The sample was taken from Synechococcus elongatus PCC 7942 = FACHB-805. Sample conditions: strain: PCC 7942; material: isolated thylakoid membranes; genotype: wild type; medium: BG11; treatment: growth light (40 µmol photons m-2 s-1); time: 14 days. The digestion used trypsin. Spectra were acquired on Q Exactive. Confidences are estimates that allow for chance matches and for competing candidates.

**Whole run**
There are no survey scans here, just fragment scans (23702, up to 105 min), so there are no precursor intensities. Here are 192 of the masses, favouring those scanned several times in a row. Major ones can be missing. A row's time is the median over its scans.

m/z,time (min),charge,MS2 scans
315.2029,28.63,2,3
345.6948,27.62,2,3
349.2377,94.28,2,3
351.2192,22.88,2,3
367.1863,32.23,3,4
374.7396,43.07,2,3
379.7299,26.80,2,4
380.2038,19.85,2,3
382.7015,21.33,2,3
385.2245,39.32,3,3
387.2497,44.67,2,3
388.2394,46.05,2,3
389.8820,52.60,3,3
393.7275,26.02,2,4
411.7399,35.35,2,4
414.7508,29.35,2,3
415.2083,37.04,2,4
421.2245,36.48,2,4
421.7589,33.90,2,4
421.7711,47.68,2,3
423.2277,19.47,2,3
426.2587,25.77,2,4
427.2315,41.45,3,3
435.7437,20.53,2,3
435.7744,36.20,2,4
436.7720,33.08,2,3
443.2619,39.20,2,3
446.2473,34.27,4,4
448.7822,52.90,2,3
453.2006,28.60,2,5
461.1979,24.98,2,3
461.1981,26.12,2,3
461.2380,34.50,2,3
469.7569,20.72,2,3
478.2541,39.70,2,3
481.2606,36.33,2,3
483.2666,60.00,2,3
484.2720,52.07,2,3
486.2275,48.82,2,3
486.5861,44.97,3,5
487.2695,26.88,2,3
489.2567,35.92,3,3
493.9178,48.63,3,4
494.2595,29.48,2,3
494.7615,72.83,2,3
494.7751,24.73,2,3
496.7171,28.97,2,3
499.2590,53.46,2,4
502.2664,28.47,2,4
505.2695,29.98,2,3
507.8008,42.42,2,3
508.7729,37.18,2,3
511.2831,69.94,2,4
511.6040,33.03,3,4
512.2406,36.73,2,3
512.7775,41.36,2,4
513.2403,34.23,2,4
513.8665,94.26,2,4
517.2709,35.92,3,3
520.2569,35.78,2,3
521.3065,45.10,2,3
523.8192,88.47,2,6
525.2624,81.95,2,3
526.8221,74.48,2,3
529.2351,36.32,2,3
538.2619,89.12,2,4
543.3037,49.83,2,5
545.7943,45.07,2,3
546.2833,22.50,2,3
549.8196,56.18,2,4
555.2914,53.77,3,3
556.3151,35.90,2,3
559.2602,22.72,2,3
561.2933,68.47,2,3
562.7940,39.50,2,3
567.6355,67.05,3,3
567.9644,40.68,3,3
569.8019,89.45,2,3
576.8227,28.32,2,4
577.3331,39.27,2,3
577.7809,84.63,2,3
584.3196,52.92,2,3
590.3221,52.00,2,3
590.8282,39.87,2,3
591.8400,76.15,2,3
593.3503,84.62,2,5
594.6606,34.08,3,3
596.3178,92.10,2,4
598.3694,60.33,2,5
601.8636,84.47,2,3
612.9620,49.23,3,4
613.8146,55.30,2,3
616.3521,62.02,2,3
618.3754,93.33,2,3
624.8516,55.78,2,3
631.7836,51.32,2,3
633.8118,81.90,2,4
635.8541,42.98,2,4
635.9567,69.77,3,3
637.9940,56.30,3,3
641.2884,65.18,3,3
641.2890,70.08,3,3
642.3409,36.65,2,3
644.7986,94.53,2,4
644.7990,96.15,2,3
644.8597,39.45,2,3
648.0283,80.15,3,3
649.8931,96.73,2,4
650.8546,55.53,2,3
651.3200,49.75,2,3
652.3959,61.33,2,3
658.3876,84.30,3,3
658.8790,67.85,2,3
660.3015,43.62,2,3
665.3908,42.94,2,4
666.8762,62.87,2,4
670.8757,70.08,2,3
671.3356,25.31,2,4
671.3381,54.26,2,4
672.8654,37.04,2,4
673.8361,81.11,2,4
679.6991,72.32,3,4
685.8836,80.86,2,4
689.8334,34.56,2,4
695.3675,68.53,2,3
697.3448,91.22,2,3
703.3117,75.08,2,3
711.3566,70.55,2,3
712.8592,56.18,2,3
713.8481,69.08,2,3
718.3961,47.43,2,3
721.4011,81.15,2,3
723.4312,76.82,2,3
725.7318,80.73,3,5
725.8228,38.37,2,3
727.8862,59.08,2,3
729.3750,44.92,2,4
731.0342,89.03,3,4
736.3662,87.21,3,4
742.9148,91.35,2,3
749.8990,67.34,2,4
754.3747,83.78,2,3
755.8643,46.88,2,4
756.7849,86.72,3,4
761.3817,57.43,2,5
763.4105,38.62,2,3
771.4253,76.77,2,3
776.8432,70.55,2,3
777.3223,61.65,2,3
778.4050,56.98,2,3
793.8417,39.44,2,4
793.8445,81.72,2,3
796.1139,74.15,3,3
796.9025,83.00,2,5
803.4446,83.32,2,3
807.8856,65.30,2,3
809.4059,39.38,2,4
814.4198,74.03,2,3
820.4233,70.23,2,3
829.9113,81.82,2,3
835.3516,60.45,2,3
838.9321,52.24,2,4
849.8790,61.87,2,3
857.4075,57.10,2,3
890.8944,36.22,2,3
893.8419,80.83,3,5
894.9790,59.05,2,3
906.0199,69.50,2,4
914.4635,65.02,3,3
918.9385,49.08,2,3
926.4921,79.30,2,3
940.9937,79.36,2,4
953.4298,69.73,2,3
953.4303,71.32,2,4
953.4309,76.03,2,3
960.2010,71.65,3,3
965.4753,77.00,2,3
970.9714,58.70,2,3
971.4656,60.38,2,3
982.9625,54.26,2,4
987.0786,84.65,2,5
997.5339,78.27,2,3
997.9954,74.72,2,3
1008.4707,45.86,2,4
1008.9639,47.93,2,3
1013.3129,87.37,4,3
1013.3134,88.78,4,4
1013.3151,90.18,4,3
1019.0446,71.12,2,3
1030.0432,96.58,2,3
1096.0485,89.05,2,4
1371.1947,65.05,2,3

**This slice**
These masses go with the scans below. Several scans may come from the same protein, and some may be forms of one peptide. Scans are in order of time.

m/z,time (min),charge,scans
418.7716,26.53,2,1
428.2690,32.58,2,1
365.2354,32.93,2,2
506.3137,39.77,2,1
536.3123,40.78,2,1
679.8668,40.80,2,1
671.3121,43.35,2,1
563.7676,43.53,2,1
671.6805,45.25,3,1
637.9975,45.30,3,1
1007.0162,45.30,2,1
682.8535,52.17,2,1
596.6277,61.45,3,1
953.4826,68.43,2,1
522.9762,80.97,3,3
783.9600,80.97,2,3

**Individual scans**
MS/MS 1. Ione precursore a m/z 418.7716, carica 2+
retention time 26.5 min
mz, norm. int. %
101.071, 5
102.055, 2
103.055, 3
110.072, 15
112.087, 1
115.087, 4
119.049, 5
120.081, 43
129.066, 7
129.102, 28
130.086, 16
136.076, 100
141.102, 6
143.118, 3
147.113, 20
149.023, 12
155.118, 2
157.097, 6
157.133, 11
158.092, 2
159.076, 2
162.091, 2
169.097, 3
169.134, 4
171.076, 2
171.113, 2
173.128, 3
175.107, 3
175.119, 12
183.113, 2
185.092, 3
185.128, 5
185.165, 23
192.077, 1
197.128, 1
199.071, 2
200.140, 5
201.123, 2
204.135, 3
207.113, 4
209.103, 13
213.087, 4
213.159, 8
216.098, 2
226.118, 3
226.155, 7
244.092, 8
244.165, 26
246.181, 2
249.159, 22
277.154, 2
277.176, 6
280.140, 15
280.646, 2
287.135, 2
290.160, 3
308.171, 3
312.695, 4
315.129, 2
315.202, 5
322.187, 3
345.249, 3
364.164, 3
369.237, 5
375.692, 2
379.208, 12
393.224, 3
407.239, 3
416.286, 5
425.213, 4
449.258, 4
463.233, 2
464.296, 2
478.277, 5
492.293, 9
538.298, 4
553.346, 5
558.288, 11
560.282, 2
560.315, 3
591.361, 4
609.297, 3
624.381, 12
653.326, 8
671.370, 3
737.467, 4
Sequence: VLAHAVVK
ID confidence: firm
Explained peaks: 110.07 immonium H | 129.10 y_1-H2O | 130.09 y_1-NH3 | 147.11 y_1 | 185.17 a_2 | 213.16 b_2 | 246.18 y_2 | 277.18 y_5^2 | 280.14 int AHA | 308.17 int HAV | 312.70 y_6^2 | 322.19 int LAH | 345.25 y_3 | 369.24 y_7^2 | 379.21 int AHAV | 393.22 int LAHA | 407.24 int HAVV | 416.29 y_4 | 464.30 a_5 | 492.29 b_5 | 553.35 y_5 | 591.36 b_6 | 624.38 y_6 | 737.47 y_7

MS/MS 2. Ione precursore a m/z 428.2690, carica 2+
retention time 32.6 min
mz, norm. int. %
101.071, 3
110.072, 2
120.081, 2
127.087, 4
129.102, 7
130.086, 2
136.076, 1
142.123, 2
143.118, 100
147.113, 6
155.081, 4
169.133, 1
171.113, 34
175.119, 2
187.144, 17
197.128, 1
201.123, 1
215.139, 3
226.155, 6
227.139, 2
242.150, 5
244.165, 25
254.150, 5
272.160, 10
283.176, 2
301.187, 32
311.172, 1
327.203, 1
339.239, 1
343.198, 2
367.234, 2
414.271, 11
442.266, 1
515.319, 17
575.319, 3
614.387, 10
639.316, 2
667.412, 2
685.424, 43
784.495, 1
Sequence: AVAVTLGPK
ID confidence: firm
Explained peaks: 127.09 int GP-CO | 129.10 y_1-H2O | 130.09 y_1-NH3 | 143.12 a_2 | 147.11 y_1 | 155.08 int GP | 171.11 b_2 | 187.14 int TL-CO | 197.13 int TL-H2O | 201.12 int VT | 215.14 int TL | 226.16 y_2-H2O | 227.14 y_2-NH3 | 242.15 b_3 | 244.17 y_2 | 254.15 int AVT-H2O | 272.16 int AVT | 283.18 y_3-H2O | 301.19 y_3 | 414.27 y_4 | 442.27 b_5 | 515.32 y_5 | 614.39 y_6 | 667.41 y_7-H2O | 685.42 y_7 | 784.50 y_8

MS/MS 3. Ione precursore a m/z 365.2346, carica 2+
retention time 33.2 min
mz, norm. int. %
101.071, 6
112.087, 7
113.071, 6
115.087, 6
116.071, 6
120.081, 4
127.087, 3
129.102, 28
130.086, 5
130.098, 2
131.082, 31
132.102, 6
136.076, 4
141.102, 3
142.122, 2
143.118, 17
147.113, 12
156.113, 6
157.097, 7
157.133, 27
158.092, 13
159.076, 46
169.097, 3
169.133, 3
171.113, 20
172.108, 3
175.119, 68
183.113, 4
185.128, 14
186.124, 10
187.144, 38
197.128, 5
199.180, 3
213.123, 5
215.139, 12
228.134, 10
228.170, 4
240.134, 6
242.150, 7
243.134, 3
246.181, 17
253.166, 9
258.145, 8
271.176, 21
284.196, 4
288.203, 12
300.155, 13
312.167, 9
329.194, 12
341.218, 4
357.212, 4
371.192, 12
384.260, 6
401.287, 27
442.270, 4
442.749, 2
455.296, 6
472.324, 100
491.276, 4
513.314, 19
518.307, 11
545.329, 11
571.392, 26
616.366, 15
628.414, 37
Sequence: TGVALIR
ID confidence: firm
Explained peaks: 112.09 immonium R-NH3 | 129.10 int GV-CO | 131.08 a_2 | 143.12 int VA-CO | 157.10 int GV | 157.13 int AL-CO | 158.09 y_1-NH3 | 159.08 b_2 | 171.11 int VA | 175.12 y_1 | 185.13 int AL | 228.13 int GVA | 240.13 b_3-H2O | 258.15 b_3 | 271.18 y_2-NH3 | 284.20 int VAL | 288.20 y_2 | 341.22 int GVAL | 384.26 y_3-NH3 | 401.29 y_3 | 442.27 b_5 | 455.30 y_4-NH3 | 472.32 y_4 | 571.39 y_5 | 628.41 y_6

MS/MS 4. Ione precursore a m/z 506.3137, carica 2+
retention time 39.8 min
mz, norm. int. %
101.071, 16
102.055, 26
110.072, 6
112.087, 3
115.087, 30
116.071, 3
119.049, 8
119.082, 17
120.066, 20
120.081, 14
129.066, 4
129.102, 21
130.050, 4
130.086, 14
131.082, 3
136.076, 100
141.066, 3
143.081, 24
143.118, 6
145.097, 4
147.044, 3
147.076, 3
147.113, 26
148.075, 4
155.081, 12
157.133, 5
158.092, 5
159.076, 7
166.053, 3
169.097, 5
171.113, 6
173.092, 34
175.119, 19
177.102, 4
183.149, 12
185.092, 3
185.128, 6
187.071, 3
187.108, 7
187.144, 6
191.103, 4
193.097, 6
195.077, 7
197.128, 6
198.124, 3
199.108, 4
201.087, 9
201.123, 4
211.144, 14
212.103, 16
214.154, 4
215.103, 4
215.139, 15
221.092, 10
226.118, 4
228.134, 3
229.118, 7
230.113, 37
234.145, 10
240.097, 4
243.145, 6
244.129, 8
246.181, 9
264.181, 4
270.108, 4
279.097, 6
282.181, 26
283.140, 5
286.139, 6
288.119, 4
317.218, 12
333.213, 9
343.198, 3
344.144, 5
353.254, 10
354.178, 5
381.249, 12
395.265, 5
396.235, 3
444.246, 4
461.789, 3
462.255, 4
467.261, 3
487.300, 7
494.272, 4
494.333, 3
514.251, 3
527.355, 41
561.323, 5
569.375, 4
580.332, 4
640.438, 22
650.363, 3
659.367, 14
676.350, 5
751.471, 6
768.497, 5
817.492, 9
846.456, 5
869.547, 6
Sequence: AATQLPLAVK
ID confidence: firm
Explained peaks: 101.07 immonium Q | 115.09 a_2 | 129.10 y_1-H2O | 130.09 y_1-NH3 | 143.08 b_2 | 147.11 y_1 | 226.12 b_3-H2O | 244.13 b_3 | 246.18 y_2 | 264.18 y_5^2 | 282.18 int PLA | 317.22 y_3 | 343.20 int TQL | 354.18 b_4-H2O | 381.25 int PLAV | 395.27 int LPLA | 461.79 y_9-H2O^2 | 467.26 b_5-H2O | 527.36 y_5 | 640.44 y_6 | 751.47 y_7-NH3 | 768.50 y_7 | 869.55 y_8

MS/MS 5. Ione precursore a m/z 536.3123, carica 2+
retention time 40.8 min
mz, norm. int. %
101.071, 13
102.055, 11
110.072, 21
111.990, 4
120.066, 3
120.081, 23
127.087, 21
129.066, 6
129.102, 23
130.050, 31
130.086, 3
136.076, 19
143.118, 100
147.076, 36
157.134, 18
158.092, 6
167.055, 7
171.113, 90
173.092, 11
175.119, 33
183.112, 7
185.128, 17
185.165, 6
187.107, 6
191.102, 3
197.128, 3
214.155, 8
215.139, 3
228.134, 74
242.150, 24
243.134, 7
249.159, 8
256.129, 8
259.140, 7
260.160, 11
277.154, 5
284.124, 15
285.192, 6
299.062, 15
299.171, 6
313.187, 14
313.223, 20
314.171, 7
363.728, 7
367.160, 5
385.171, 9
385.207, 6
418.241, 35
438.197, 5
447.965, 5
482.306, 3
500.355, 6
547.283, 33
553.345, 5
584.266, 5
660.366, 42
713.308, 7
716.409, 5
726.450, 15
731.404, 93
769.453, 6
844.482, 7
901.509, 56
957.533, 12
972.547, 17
Sequence: VAGIALEAATR
ID confidence: firm
Explained peaks: 101.07 int AG-CO | 102.06 immonium E | 129.07 int AG | 143.12 a_2 | 157.13 int IA-CO | 158.09 y_1-NH3 | 171.11 b_2 | 173.09 int AT | 175.12 y_1 | 185.13 int IA | 215.14 int LE-CO | 228.13 b_3 | 242.15 int AGI | 243.13 int LE | 259.14 y_2-NH3 | 313.19 int AGIA | 314.17 int ALE | 385.21 int ALEA | 418.24 y_4 | 547.28 y_5 | 660.37 y_6 | 731.40 y_7 | 844.48 y_8 | 901.51 y_9 | 972.55 y_10

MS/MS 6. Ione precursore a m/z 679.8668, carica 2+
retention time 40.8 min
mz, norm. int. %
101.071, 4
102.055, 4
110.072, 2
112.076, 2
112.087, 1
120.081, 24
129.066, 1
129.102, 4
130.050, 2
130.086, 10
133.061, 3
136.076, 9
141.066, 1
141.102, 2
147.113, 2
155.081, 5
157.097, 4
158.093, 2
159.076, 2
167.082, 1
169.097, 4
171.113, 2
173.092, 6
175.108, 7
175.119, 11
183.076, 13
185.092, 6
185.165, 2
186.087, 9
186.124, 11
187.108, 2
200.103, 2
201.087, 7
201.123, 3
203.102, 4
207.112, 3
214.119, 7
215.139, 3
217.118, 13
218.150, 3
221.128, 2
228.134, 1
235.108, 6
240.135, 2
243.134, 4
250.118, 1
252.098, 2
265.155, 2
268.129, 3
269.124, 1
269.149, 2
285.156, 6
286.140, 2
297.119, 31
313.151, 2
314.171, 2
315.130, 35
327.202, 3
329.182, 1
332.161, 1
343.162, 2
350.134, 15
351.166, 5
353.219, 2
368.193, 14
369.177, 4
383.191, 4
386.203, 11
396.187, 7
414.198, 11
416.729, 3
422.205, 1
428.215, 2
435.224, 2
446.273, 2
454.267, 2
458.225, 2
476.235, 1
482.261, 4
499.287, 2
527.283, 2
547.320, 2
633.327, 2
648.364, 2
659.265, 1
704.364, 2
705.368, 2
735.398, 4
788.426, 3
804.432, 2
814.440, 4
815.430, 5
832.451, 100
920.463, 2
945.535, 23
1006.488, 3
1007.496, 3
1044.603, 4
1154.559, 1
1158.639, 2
Sequence: EANVLPSTTASLR
ID confidence: firm
Explained peaks: 102.06 a_1 | 112.09 immonium R-NH3 | 141.07 int AS-H2O | 157.10 int PS-CO | 158.09 y_1-NH3 | 159.08 int AS | 167.08 int PS-H2O | 173.09 a_2 | 175.11 int TT-CO | 175.12 y_1 | 183.08 b_2-H2O | 185.09 int PS | 186.09 int AN | 186.12 int NV-CO | 201.09 b_2 | 201.12 int SL | 203.10 int TT | 214.12 int NV | 268.13 int PST-H2O | 285.16 int ANV | 286.14 int PST | 297.12 b_3-H2O | 315.13 b_3 | 327.20 int NVL | 386.20 a_4 | 396.19 b_4-H2O | 414.20 b_4 | 416.73 y_8^2 | 446.27 y_4 | 458.23 int PSTTA | 499.29 a_5 | 527.28 b_5 | 547.32 y_5 | 648.36 y_6 | 735.40 y_7 | 814.44 y_8-H2O | 815.43 y_8-NH3 | 832.45 y_8 | 945.54 y_9 | 1044.60 y_10 | 1158.64 y_11

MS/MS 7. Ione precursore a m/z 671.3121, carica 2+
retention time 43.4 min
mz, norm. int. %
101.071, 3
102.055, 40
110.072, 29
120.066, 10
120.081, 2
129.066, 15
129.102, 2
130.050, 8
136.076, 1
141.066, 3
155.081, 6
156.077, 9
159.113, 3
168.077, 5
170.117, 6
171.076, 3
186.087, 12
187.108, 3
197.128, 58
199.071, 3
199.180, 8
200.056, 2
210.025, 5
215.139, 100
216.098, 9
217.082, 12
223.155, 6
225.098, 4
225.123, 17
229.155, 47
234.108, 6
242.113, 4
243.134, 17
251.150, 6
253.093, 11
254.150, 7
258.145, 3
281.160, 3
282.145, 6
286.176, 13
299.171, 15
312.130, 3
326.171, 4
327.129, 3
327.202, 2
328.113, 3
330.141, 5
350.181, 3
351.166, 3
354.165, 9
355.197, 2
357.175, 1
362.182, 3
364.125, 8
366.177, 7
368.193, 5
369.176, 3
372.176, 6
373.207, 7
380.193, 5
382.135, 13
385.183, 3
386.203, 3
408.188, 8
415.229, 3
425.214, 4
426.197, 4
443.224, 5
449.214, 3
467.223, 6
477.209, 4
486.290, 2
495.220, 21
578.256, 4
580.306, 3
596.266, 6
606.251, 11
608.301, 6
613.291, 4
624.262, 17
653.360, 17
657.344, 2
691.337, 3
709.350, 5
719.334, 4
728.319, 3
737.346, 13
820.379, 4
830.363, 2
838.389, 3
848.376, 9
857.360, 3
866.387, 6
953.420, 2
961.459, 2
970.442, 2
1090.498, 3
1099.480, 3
Sequence: EIELEDHIENT
ID confidence: firm
Explained peaks: 102.06 a_1 | 110.07 immonium H | 120.07 y_1 | 215.14 a_2 | 216.10 y_2-H2O | 217.08 y_2-NH3 | 225.12 b_2-H2O | 234.11 y_2 | 243.13 b_2 | 354.17 b_3-H2O | 357.18 int IEN | 362.18 int HIE-H2O | 364.13 int EDH-H2O | 366.18 int DHI | 372.18 b_3 | 380.19 int HIE | 382.14 int EDH | 477.21 y_8-NH3^2 | 495.22 int LEDH | 596.27 y_5-NH3 | 613.29 y_5 | 728.32 y_6 | 838.39 a_7 | 848.38 b_7-H2O | 857.36 y_7 | 866.39 b_7 | 953.42 y_8-NH3 | 961.46 b_8-H2O | 970.44 y_8 | 1090.50 b_9-H2O | 1099.48 y_9

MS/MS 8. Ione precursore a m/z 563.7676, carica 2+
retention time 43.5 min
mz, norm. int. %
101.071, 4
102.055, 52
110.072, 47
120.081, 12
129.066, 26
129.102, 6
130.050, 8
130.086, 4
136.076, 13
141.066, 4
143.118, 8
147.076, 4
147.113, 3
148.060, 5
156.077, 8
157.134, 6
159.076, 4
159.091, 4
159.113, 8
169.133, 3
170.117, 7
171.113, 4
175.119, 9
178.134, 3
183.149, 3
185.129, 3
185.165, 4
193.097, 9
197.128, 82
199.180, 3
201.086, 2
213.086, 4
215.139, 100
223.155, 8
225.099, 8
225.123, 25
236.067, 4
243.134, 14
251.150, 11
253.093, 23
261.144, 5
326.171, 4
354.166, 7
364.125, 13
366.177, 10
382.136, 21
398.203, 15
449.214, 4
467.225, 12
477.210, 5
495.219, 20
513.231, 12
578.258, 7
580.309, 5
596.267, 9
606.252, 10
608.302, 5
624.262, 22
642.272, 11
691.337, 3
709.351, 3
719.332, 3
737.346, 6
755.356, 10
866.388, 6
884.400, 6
Against scan 7, this peptide measures about 215.09 Da lighter. The peaks in common include scan 7's b_2 and b_7. Shifted by that mass: that scan's y_5 to 398.20 (y_3 here), y_6 to 513.23 (y_4 here), y_7 to 642.27 (y_5 here), y_8 to 755.36 (y_6 here), y_9 to 884.40 (y_7 here).
Sequence: EIELEDHIE
ID confidence: firm
Explained peaks: 102.06 a_1 | 110.07 immonium H | 130.05 y_1-H2O | 148.06 y_1 | 215.14 a_2 | 223.16 int HI-CO | 225.10 int DH-CO | 225.12 b_2-H2O | 243.13 b_2 | 251.15 int HI | 253.09 int DH | 261.14 y_2 | 354.17 b_3-H2O | 364.13 int EDH-H2O | 366.18 int DHI | 382.14 int EDH | 398.20 y_3 | 495.22 y_4-H2O | 513.23 y_4 | 624.26 y_5-H2O | 642.27 y_5 | 737.35 y_6-H2O | 755.36 y_6 | 866.39 b_7 | 884.40 y_7

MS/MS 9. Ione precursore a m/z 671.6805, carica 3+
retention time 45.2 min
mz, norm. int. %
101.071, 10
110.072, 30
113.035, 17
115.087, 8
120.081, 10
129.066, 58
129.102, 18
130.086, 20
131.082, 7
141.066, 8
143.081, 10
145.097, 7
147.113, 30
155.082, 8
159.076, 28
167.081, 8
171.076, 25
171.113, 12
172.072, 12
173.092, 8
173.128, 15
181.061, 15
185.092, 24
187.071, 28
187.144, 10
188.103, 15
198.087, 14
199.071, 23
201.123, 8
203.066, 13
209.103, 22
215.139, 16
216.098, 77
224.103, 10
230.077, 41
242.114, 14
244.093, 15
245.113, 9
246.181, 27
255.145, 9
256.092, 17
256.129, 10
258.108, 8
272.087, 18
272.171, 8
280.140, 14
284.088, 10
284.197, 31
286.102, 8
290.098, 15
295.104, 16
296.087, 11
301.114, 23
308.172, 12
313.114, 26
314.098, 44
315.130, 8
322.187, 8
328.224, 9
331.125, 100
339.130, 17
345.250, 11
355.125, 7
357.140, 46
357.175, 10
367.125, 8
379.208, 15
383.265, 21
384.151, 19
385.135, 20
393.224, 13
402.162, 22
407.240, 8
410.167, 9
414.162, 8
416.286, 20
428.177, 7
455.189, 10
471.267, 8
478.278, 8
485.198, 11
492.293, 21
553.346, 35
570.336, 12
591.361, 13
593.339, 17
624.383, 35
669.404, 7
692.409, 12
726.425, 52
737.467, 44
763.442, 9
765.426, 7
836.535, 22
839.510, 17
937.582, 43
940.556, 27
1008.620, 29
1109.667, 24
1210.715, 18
Relative to scan 1, the neutral mass is about 1176.49 Da heavier. The peaks in common include that scan's y_1, y_2, y_3, y_4, y_5, y_6 and y_7.
Sequence: TNDAAGDGTTTATVLAHAVVK
ID confidence: firm
Explained peaks: 101.07 int AG-CO | 110.07 immonium H | 115.09 int AA-CO | 129.07 int AG | 129.10 y_1-H2O | 130.09 y_1-NH3 | 131.08 int GT-CO | 141.07 int GT-H2O | 143.08 int AA | 145.10 int TA-CO | 147.11 y_1 | 155.08 int TA-H2O | 159.08 int GT | 171.11 int AV | 173.09 int TA | 173.13 y_3^2 | 187.07 int DA | 188.10 a_2 | 198.09 b_2-H2O | 199.07 b_2-NH3 | 201.12 int TV | 209.10 int AH | 216.10 b_2 | 230.08 int ND | 244.09 int AGD | 246.18 y_2 | 258.11 int DAA | 280.14 int AHA | 284.20 int VLA | 301.11 int NDA | 308.17 int HAV | 313.11 b_3-H2O | 314.10 b_3-NH3 | 315.13 int DAAG | 322.19 int LAH | 328.22 y_3-NH3 | 331.13 b_3 | 345.25 y_3 | 379.21 int AHAV | 384.15 b_4-H2O | 385.14 b_4-NH3 | 393.22 int LAHA | 402.16 b_4 | 407.24 int HAVV | 416.29 y_4 | 455.19 b_5-H2O | 553.35 y_5 | 624.38 y_6 | 737.47 y_7 | 836.54 y_8 | 937.58 y_9 | 1008.62 y_10 | 1109.67 y_11 | 1210.72 y_12

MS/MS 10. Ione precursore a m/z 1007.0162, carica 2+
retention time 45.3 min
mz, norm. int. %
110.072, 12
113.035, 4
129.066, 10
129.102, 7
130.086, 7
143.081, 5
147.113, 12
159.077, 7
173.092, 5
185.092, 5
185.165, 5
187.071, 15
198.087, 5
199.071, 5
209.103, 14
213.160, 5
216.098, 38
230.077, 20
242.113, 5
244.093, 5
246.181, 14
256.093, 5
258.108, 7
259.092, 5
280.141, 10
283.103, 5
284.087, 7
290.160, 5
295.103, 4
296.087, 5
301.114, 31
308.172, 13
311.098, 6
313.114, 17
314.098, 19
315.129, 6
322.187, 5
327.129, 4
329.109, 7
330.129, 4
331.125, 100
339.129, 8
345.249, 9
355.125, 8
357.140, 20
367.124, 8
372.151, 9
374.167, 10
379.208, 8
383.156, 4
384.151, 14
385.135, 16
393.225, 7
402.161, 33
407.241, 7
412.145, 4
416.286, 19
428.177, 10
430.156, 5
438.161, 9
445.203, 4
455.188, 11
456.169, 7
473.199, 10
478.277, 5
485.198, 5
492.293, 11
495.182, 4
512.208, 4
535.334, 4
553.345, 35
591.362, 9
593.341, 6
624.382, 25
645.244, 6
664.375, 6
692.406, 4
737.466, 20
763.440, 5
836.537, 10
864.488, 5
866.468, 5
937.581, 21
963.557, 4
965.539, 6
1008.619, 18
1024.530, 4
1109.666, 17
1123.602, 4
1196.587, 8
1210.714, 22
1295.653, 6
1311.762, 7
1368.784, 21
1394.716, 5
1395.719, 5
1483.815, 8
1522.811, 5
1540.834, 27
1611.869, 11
Same neutral mass as scan 9, in a different charge state and at about the same time. The peaks in common include scan 9's y_5, y_6, y_7, y_8, y_9, y_10, y_11 and y_12.
Sequence: TNDAAGDGTTTATVLAHAVVK
ID confidence: firm
Explained peaks: 110.07 immonium H | 129.07 int AG | 129.10 y_1-H2O | 130.09 y_1-NH3 | 143.08 int AA | 147.11 y_1 | 159.08 int GT | 173.09 int TA | 185.17 int VL-CO | 187.07 int DA | 198.09 b_2-H2O | 199.07 b_2-NH3 | 209.10 int AH | 213.16 int VL | 216.10 b_2 | 230.08 int ND | 244.09 int AGD | 246.18 y_2 | 258.11 int DAA | 280.14 int AHA | 301.11 int NDA | 308.17 int HAV | 313.11 b_3-H2O | 314.10 b_3-NH3 | 315.13 int DAAG | 322.19 int LAH | 331.13 b_3 | 345.25 y_3 | 372.15 int NDAA | 374.17 a_4 | 379.21 int AHAV | 384.15 b_4-H2O | 385.14 b_4-NH3 | 393.23 int LAHA | 402.16 b_4 | 407.24 int HAVV | 416.29 y_4 | 445.20 a_5 | 455.19 b_5-H2O | 456.17 b_5-NH3 | 473.20 b_5 | 512.21 b_6-H2O | 553.35 y_5 | 624.38 y_6 | 645.24 b_7 | 737.47 y_7 | 836.54 y_8 | 937.58 y_9 | 1008.62 y_10 | 1109.67 y_11 | 1210.71 y_12 | 1311.76 y_13 | 1368.78 y_14 | 1483.82 y_15 | 1522.81 y_16-H2O | 1540.83 y_16 | 1611.87 y_17

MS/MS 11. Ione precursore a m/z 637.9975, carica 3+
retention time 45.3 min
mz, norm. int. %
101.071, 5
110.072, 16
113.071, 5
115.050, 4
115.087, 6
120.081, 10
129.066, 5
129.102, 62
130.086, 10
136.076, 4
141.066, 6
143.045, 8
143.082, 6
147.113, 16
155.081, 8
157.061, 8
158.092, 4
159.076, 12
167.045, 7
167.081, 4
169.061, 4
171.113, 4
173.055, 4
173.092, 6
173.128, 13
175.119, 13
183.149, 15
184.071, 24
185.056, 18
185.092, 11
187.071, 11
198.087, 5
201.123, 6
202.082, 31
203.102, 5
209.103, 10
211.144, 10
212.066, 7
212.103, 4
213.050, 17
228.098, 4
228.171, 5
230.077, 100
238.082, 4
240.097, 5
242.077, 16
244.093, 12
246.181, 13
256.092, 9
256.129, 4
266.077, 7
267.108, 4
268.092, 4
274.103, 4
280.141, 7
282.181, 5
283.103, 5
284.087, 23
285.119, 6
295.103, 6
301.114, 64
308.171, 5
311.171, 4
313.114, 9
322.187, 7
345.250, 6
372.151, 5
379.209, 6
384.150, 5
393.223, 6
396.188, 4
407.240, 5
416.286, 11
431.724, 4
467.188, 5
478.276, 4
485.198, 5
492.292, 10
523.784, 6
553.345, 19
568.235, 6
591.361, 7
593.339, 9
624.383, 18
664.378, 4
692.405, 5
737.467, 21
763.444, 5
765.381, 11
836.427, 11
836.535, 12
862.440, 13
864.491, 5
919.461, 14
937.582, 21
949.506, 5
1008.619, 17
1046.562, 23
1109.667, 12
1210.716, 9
Compared with scan 10, this peptide measures about 101.05 Da lighter. Recurring here: that scan's y_5, y_6, y_7, y_8, y_9, y_10, y_11 and y_12. Moved by the same mass: that scan's b_3 to 230.08 (b_2 here), b_4 to 301.11 (b_3 here), b_5 to 372.15 (b_4 here).
Sequence: NDAAGDGTTTATVLAHAVVK
ID confidence: firm
Explained peaks: 101.07 int AG-CO | 110.07 immonium H | 115.09 int AA-CO | 129.07 int AG | 129.10 y_1-H2O | 130.09 y_1-NH3 | 141.07 int GT-H2O | 143.08 int AA | 147.11 y_1 | 155.08 int TA-H2O | 159.08 int GT | 171.11 int AV | 173.06 int GD | 173.09 int TA | 173.13 y_3^2 | 185.09 int TT-H2O | 187.07 int DA | 201.12 int TV | 202.08 a_2 | 203.10 int TT | 209.10 int AH | 212.07 b_2-H2O | 213.05 b_2-NH3 | 228.17 y_2-H2O | 230.08 b_2 | 244.09 int AGD | 246.18 y_2 | 256.09 int DGT-H2O | 274.10 int DGT | 280.14 int AHA | 283.10 b_3-H2O | 284.09 b_3-NH3 | 301.11 b_3 | 308.17 int HAV | 322.19 int LAH | 345.25 y_3 | 372.15 b_4 | 379.21 int AHAV | 393.22 int LAHA | 407.24 int HAVV | 416.29 y_4 | 553.35 y_5 | 624.38 y_6 | 737.47 y_7 | 836.54 y_8 | 937.58 y_9 | 1008.62 y_10 | 1109.67 y_11 | 1210.72 y_12

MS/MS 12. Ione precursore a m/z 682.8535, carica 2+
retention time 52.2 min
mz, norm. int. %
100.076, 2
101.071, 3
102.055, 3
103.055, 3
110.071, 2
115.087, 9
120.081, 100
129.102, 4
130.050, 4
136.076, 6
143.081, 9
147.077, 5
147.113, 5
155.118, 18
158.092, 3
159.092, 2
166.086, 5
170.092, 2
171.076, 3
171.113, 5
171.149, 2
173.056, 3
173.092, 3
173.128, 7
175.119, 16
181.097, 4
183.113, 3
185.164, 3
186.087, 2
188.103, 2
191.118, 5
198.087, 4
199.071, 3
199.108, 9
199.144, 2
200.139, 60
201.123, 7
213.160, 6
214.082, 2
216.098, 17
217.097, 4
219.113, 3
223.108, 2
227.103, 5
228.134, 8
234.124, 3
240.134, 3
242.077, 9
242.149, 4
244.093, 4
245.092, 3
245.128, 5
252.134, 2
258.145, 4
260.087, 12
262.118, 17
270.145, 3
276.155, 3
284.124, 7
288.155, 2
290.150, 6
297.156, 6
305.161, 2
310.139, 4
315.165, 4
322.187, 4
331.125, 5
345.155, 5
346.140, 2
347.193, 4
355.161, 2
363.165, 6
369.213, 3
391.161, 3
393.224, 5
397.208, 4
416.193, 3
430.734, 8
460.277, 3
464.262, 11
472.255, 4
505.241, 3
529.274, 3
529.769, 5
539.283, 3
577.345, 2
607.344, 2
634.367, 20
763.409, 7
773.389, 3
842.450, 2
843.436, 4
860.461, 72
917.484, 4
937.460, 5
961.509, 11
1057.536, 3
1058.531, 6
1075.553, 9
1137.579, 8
Sequence: AAFNTPEGIAAFR
ID confidence: firm
Explained peaks: 102.06 immonium E | 115.09 a_2 | 120.08 immonium F | 143.08 b_2 | 158.09 y_1-NH3 | 171.11 int GI | 175.12 y_1 | 181.10 int TP-H2O | 188.10 int NT-CO | 191.12 int AF-CO | 198.09 int NT-H2O | 199.11 int TP | 216.10 int NT | 219.11 int AF | 227.10 int PE | 234.12 int FN-CO | 242.15 int GIA | 262.12 int FN | 284.12 int PEG | 290.15 b_3 | 305.16 y_2-NH3 | 322.19 y_2 | 345.16 int FNT-H2O | 363.17 int FNT | 393.22 y_3 | 397.21 int PEGI | 430.73 y_8^2 | 464.26 y_4 | 472.26 y_9-H2O^2 | 505.24 b_5 | 529.27 y_10-H2O^2 | 529.77 y_10-NH3^2 | 539.28 int PEGIAA | 577.35 y_5 | 634.37 y_6 | 763.41 y_7 | 842.45 y_8-H2O | 843.44 y_8-NH3 | 860.46 y_8 | 961.51 y_9 | 1057.54 y_10-H2O | 1058.53 y_10-NH3 | 1075.55 y_10

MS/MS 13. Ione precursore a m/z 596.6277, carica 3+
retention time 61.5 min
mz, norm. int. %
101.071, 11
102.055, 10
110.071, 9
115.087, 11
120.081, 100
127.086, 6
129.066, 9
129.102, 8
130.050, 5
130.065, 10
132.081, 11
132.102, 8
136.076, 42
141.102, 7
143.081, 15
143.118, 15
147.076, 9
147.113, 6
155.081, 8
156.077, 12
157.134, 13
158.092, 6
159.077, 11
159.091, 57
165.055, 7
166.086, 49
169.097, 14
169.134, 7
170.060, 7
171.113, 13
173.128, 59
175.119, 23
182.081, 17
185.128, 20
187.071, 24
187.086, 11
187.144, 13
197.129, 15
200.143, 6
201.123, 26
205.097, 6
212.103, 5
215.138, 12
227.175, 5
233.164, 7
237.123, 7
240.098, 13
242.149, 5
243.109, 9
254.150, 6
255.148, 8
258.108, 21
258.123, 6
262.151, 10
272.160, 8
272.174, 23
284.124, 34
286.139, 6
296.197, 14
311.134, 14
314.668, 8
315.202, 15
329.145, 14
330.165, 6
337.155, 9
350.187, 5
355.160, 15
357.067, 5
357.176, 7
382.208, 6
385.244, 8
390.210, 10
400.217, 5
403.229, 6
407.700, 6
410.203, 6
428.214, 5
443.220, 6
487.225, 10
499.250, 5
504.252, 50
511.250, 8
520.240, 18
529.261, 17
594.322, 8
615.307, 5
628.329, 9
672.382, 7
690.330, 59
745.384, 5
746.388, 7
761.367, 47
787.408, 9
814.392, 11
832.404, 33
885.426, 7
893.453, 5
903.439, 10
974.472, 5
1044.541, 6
Sequence: TVEQAVADAAAAWNQSR
ID confidence: firm
Explained peaks: 101.07 immonium Q | 102.06 immonium E | 158.09 y_1-NH3 | 159.09 immonium W | 173.13 a_2 | 175.12 y_1 | 201.12 b_2 | 242.15 int AVA | 258.11 int ADA | 262.15 y_2 | 286.14 int VAD | 311.13 int EQA-H2O | 329.15 int EQA | 330.17 b_3 | 337.16 y_5-NH3^2 | 357.18 int VEQ | 390.21 y_3 | 407.70 y_7-H2O^2 | 428.21 int VEQA | 443.22 y_8-H2O^2 | 487.23 y_4-NH3 | 504.25 y_4 | 511.25 b_5-H2O | 529.26 b_5 | 628.33 b_6 | 690.33 y_5 | 761.37 y_6 | 814.39 b_8 | 832.40 y_7 | 885.43 b_9 | 903.44 y_8 | 974.47 y_9

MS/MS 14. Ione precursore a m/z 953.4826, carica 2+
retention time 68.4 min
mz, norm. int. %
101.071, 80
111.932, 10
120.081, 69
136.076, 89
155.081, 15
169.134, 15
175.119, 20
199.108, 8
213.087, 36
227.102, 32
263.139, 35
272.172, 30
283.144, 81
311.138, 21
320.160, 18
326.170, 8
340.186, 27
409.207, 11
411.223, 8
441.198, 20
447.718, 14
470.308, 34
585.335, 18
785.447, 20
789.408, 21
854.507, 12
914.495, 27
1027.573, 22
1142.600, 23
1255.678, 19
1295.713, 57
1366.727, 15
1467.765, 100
Sequence: FYQPDIDIESLDVVPR
ID confidence: firm
Explained peaks: 101.07 immonium Q | 120.08 immonium F | 136.08 immonium Y | 175.12 y_1 | 213.09 int PD | 272.17 y_2 | 283.14 a_2 | 311.14 b_2 | 326.17 int PDI | 411.22 int DVVP | 441.20 int PDID | 470.31 y_4 | 585.34 y_5 | 785.45 y_7 | 789.41 y_14-H2O^2 | 914.50 y_8 | 1027.57 y_9 | 1142.60 y_10 | 1255.68 y_11 | 1467.77 y_13

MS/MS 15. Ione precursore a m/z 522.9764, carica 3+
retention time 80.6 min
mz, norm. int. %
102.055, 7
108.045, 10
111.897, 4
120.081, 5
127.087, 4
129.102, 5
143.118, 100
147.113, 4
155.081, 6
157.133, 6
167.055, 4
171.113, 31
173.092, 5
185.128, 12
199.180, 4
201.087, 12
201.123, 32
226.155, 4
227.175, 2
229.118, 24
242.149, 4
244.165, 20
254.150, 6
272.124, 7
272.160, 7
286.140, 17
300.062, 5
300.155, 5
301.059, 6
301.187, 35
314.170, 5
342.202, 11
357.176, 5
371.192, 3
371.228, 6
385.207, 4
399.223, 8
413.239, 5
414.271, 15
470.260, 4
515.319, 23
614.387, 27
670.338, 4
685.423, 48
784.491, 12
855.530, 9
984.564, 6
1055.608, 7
Relative to scan 2, this peptide measures about 711.38 Da heavier. Recurring here: that scan's y_1, y_2, y_3, y_4, y_5, y_6, y_7 and y_8.
Sequence: GIDILAEAVAVTLGPK
ID confidence: firm
Explained peaks: 102.06 immonium E | 127.09 int GP-CO | 129.10 y_1-H2O | 143.12 a_2 | 147.11 y_1 | 155.08 int GP | 157.13 int LA-CO | 171.11 b_2 | 173.09 int AE-CO | 185.13 int LA | 199.18 int IL-CO | 201.09 int AE | 201.12 int VT | 226.16 y_2-H2O | 227.18 int IL | 229.12 int ID | 242.15 int AVA | 244.17 y_2 | 254.15 int AVT-H2O | 272.12 int AEA | 272.16 int AVT | 286.14 b_3 | 300.16 int EAV | 301.19 y_3 | 314.17 int LAE | 342.20 int IDI | 371.19 int AEAV | 371.23 a_4 | 385.21 int LAEA | 399.22 b_4 | 413.24 int DILA | 414.27 y_4 | 515.32 y_5 | 614.39 y_6 | 685.42 y_7 | 784.49 y_8 | 855.53 y_9 | 984.56 y_10 | 1055.61 y_11

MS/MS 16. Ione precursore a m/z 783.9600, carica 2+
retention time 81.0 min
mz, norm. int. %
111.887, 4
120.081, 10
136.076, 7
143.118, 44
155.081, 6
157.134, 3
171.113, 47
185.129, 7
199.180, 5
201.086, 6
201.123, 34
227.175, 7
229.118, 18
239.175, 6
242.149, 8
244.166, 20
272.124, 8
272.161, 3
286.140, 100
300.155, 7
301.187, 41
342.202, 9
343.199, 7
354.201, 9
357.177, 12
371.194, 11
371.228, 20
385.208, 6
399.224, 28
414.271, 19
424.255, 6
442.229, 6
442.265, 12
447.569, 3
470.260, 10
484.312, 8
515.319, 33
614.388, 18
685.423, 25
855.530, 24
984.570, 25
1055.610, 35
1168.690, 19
Same neutral mass as scan 15, in a different charge state and at about the same time. Shared peaks include scan 15's y_3, y_4, y_5, y_6, y_7, y_9, y_10 and y_11.
Sequence: GIDILAEAVAVTLGPK
ID confidence: firm
Explained peaks: 143.12 a_2 | 155.08 int GP | 157.13 int LA-CO | 171.11 b_2 | 185.13 int LA | 199.18 int IL-CO | 201.09 int AE | 201.12 int VT | 227.18 int IL | 229.12 int ID | 242.15 int AVA | 244.17 y_2 | 272.12 int AEA | 272.16 int AVT | 286.14 b_3 | 300.16 int EAV | 301.19 y_3 | 342.20 int IDI | 371.19 int AEAV | 371.23 a_4 | 385.21 int LAEA | 399.22 b_4 | 414.27 y_4 | 515.32 y_5 | 614.39 y_6 | 685.42 y_7 | 855.53 y_9 | 984.57 y_10 | 1055.61 y_11 | 1168.69 y_12

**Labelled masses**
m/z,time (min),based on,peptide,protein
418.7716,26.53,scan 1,VLAHAVVK,groEL
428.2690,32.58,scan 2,AVAVTLGPK,groEL
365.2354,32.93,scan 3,TGVALIR,groEL
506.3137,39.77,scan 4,AATQLPLAVK,Dihydroorotate dehydrogenase catalytic domain-containing protein (Q31KK4)
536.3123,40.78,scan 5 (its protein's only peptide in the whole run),VAGIALEAATR,BFN domain-containing protein (Q31PB8) (rests on one peptide)
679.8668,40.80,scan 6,EANVLPSTTASLR,"Transcriptional regulator, ABC transporter (Q31KH2)"
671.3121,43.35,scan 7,EIELEDHIENT,groEL
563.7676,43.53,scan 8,EIELEDHIE,groEL
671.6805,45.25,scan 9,TNDAAGDGTTTATVLAHAVVK,groEL
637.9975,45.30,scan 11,NDAAGDGTTTATVLAHAVVK,groEL
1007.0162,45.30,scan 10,TNDAAGDGTTTATVLAHAVVK,groEL
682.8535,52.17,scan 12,AAFNTPEGIAAFR,"Transcriptional regulator, ABC transporter (Q31KH2)"
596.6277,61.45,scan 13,TVEQAVADAAAAWNQSR,"Transcriptional regulator, ABC transporter (Q31KH2)"
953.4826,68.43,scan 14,FYQPDIDIESLDVVPR,Dihydroorotate dehydrogenase catalytic domain-containing protein (Q31KK4)
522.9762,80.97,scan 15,GIDILAEAVAVTLGPK,groEL
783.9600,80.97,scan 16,GIDILAEAVAVTLGPK,groEL

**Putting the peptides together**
- Scans 1, 2, 3, 7, 8, 9, 10, 11, 15 and 16: 8 peptides of Chaperonin GroEL (groEL, P22879). These scans cover residues 18-33, 58-74 and 80-100 of its 544 residues.
- Scans 4 and 14: 2 peptides of Dihydroorotate dehydrogenase catalytic domain-containing protein (Synpcc7942_2385, Q31KK4). These scans cover residues 163-172 and 201-216 of its 340 residues.
- Scans 6, 12 and 13: 3 peptides of Transcriptional regulator, ABC transporter (Synpcc7942_2417, Q31KH2). These scans cover residues 214-226, 333-345 and 405-421 of its 421 residues.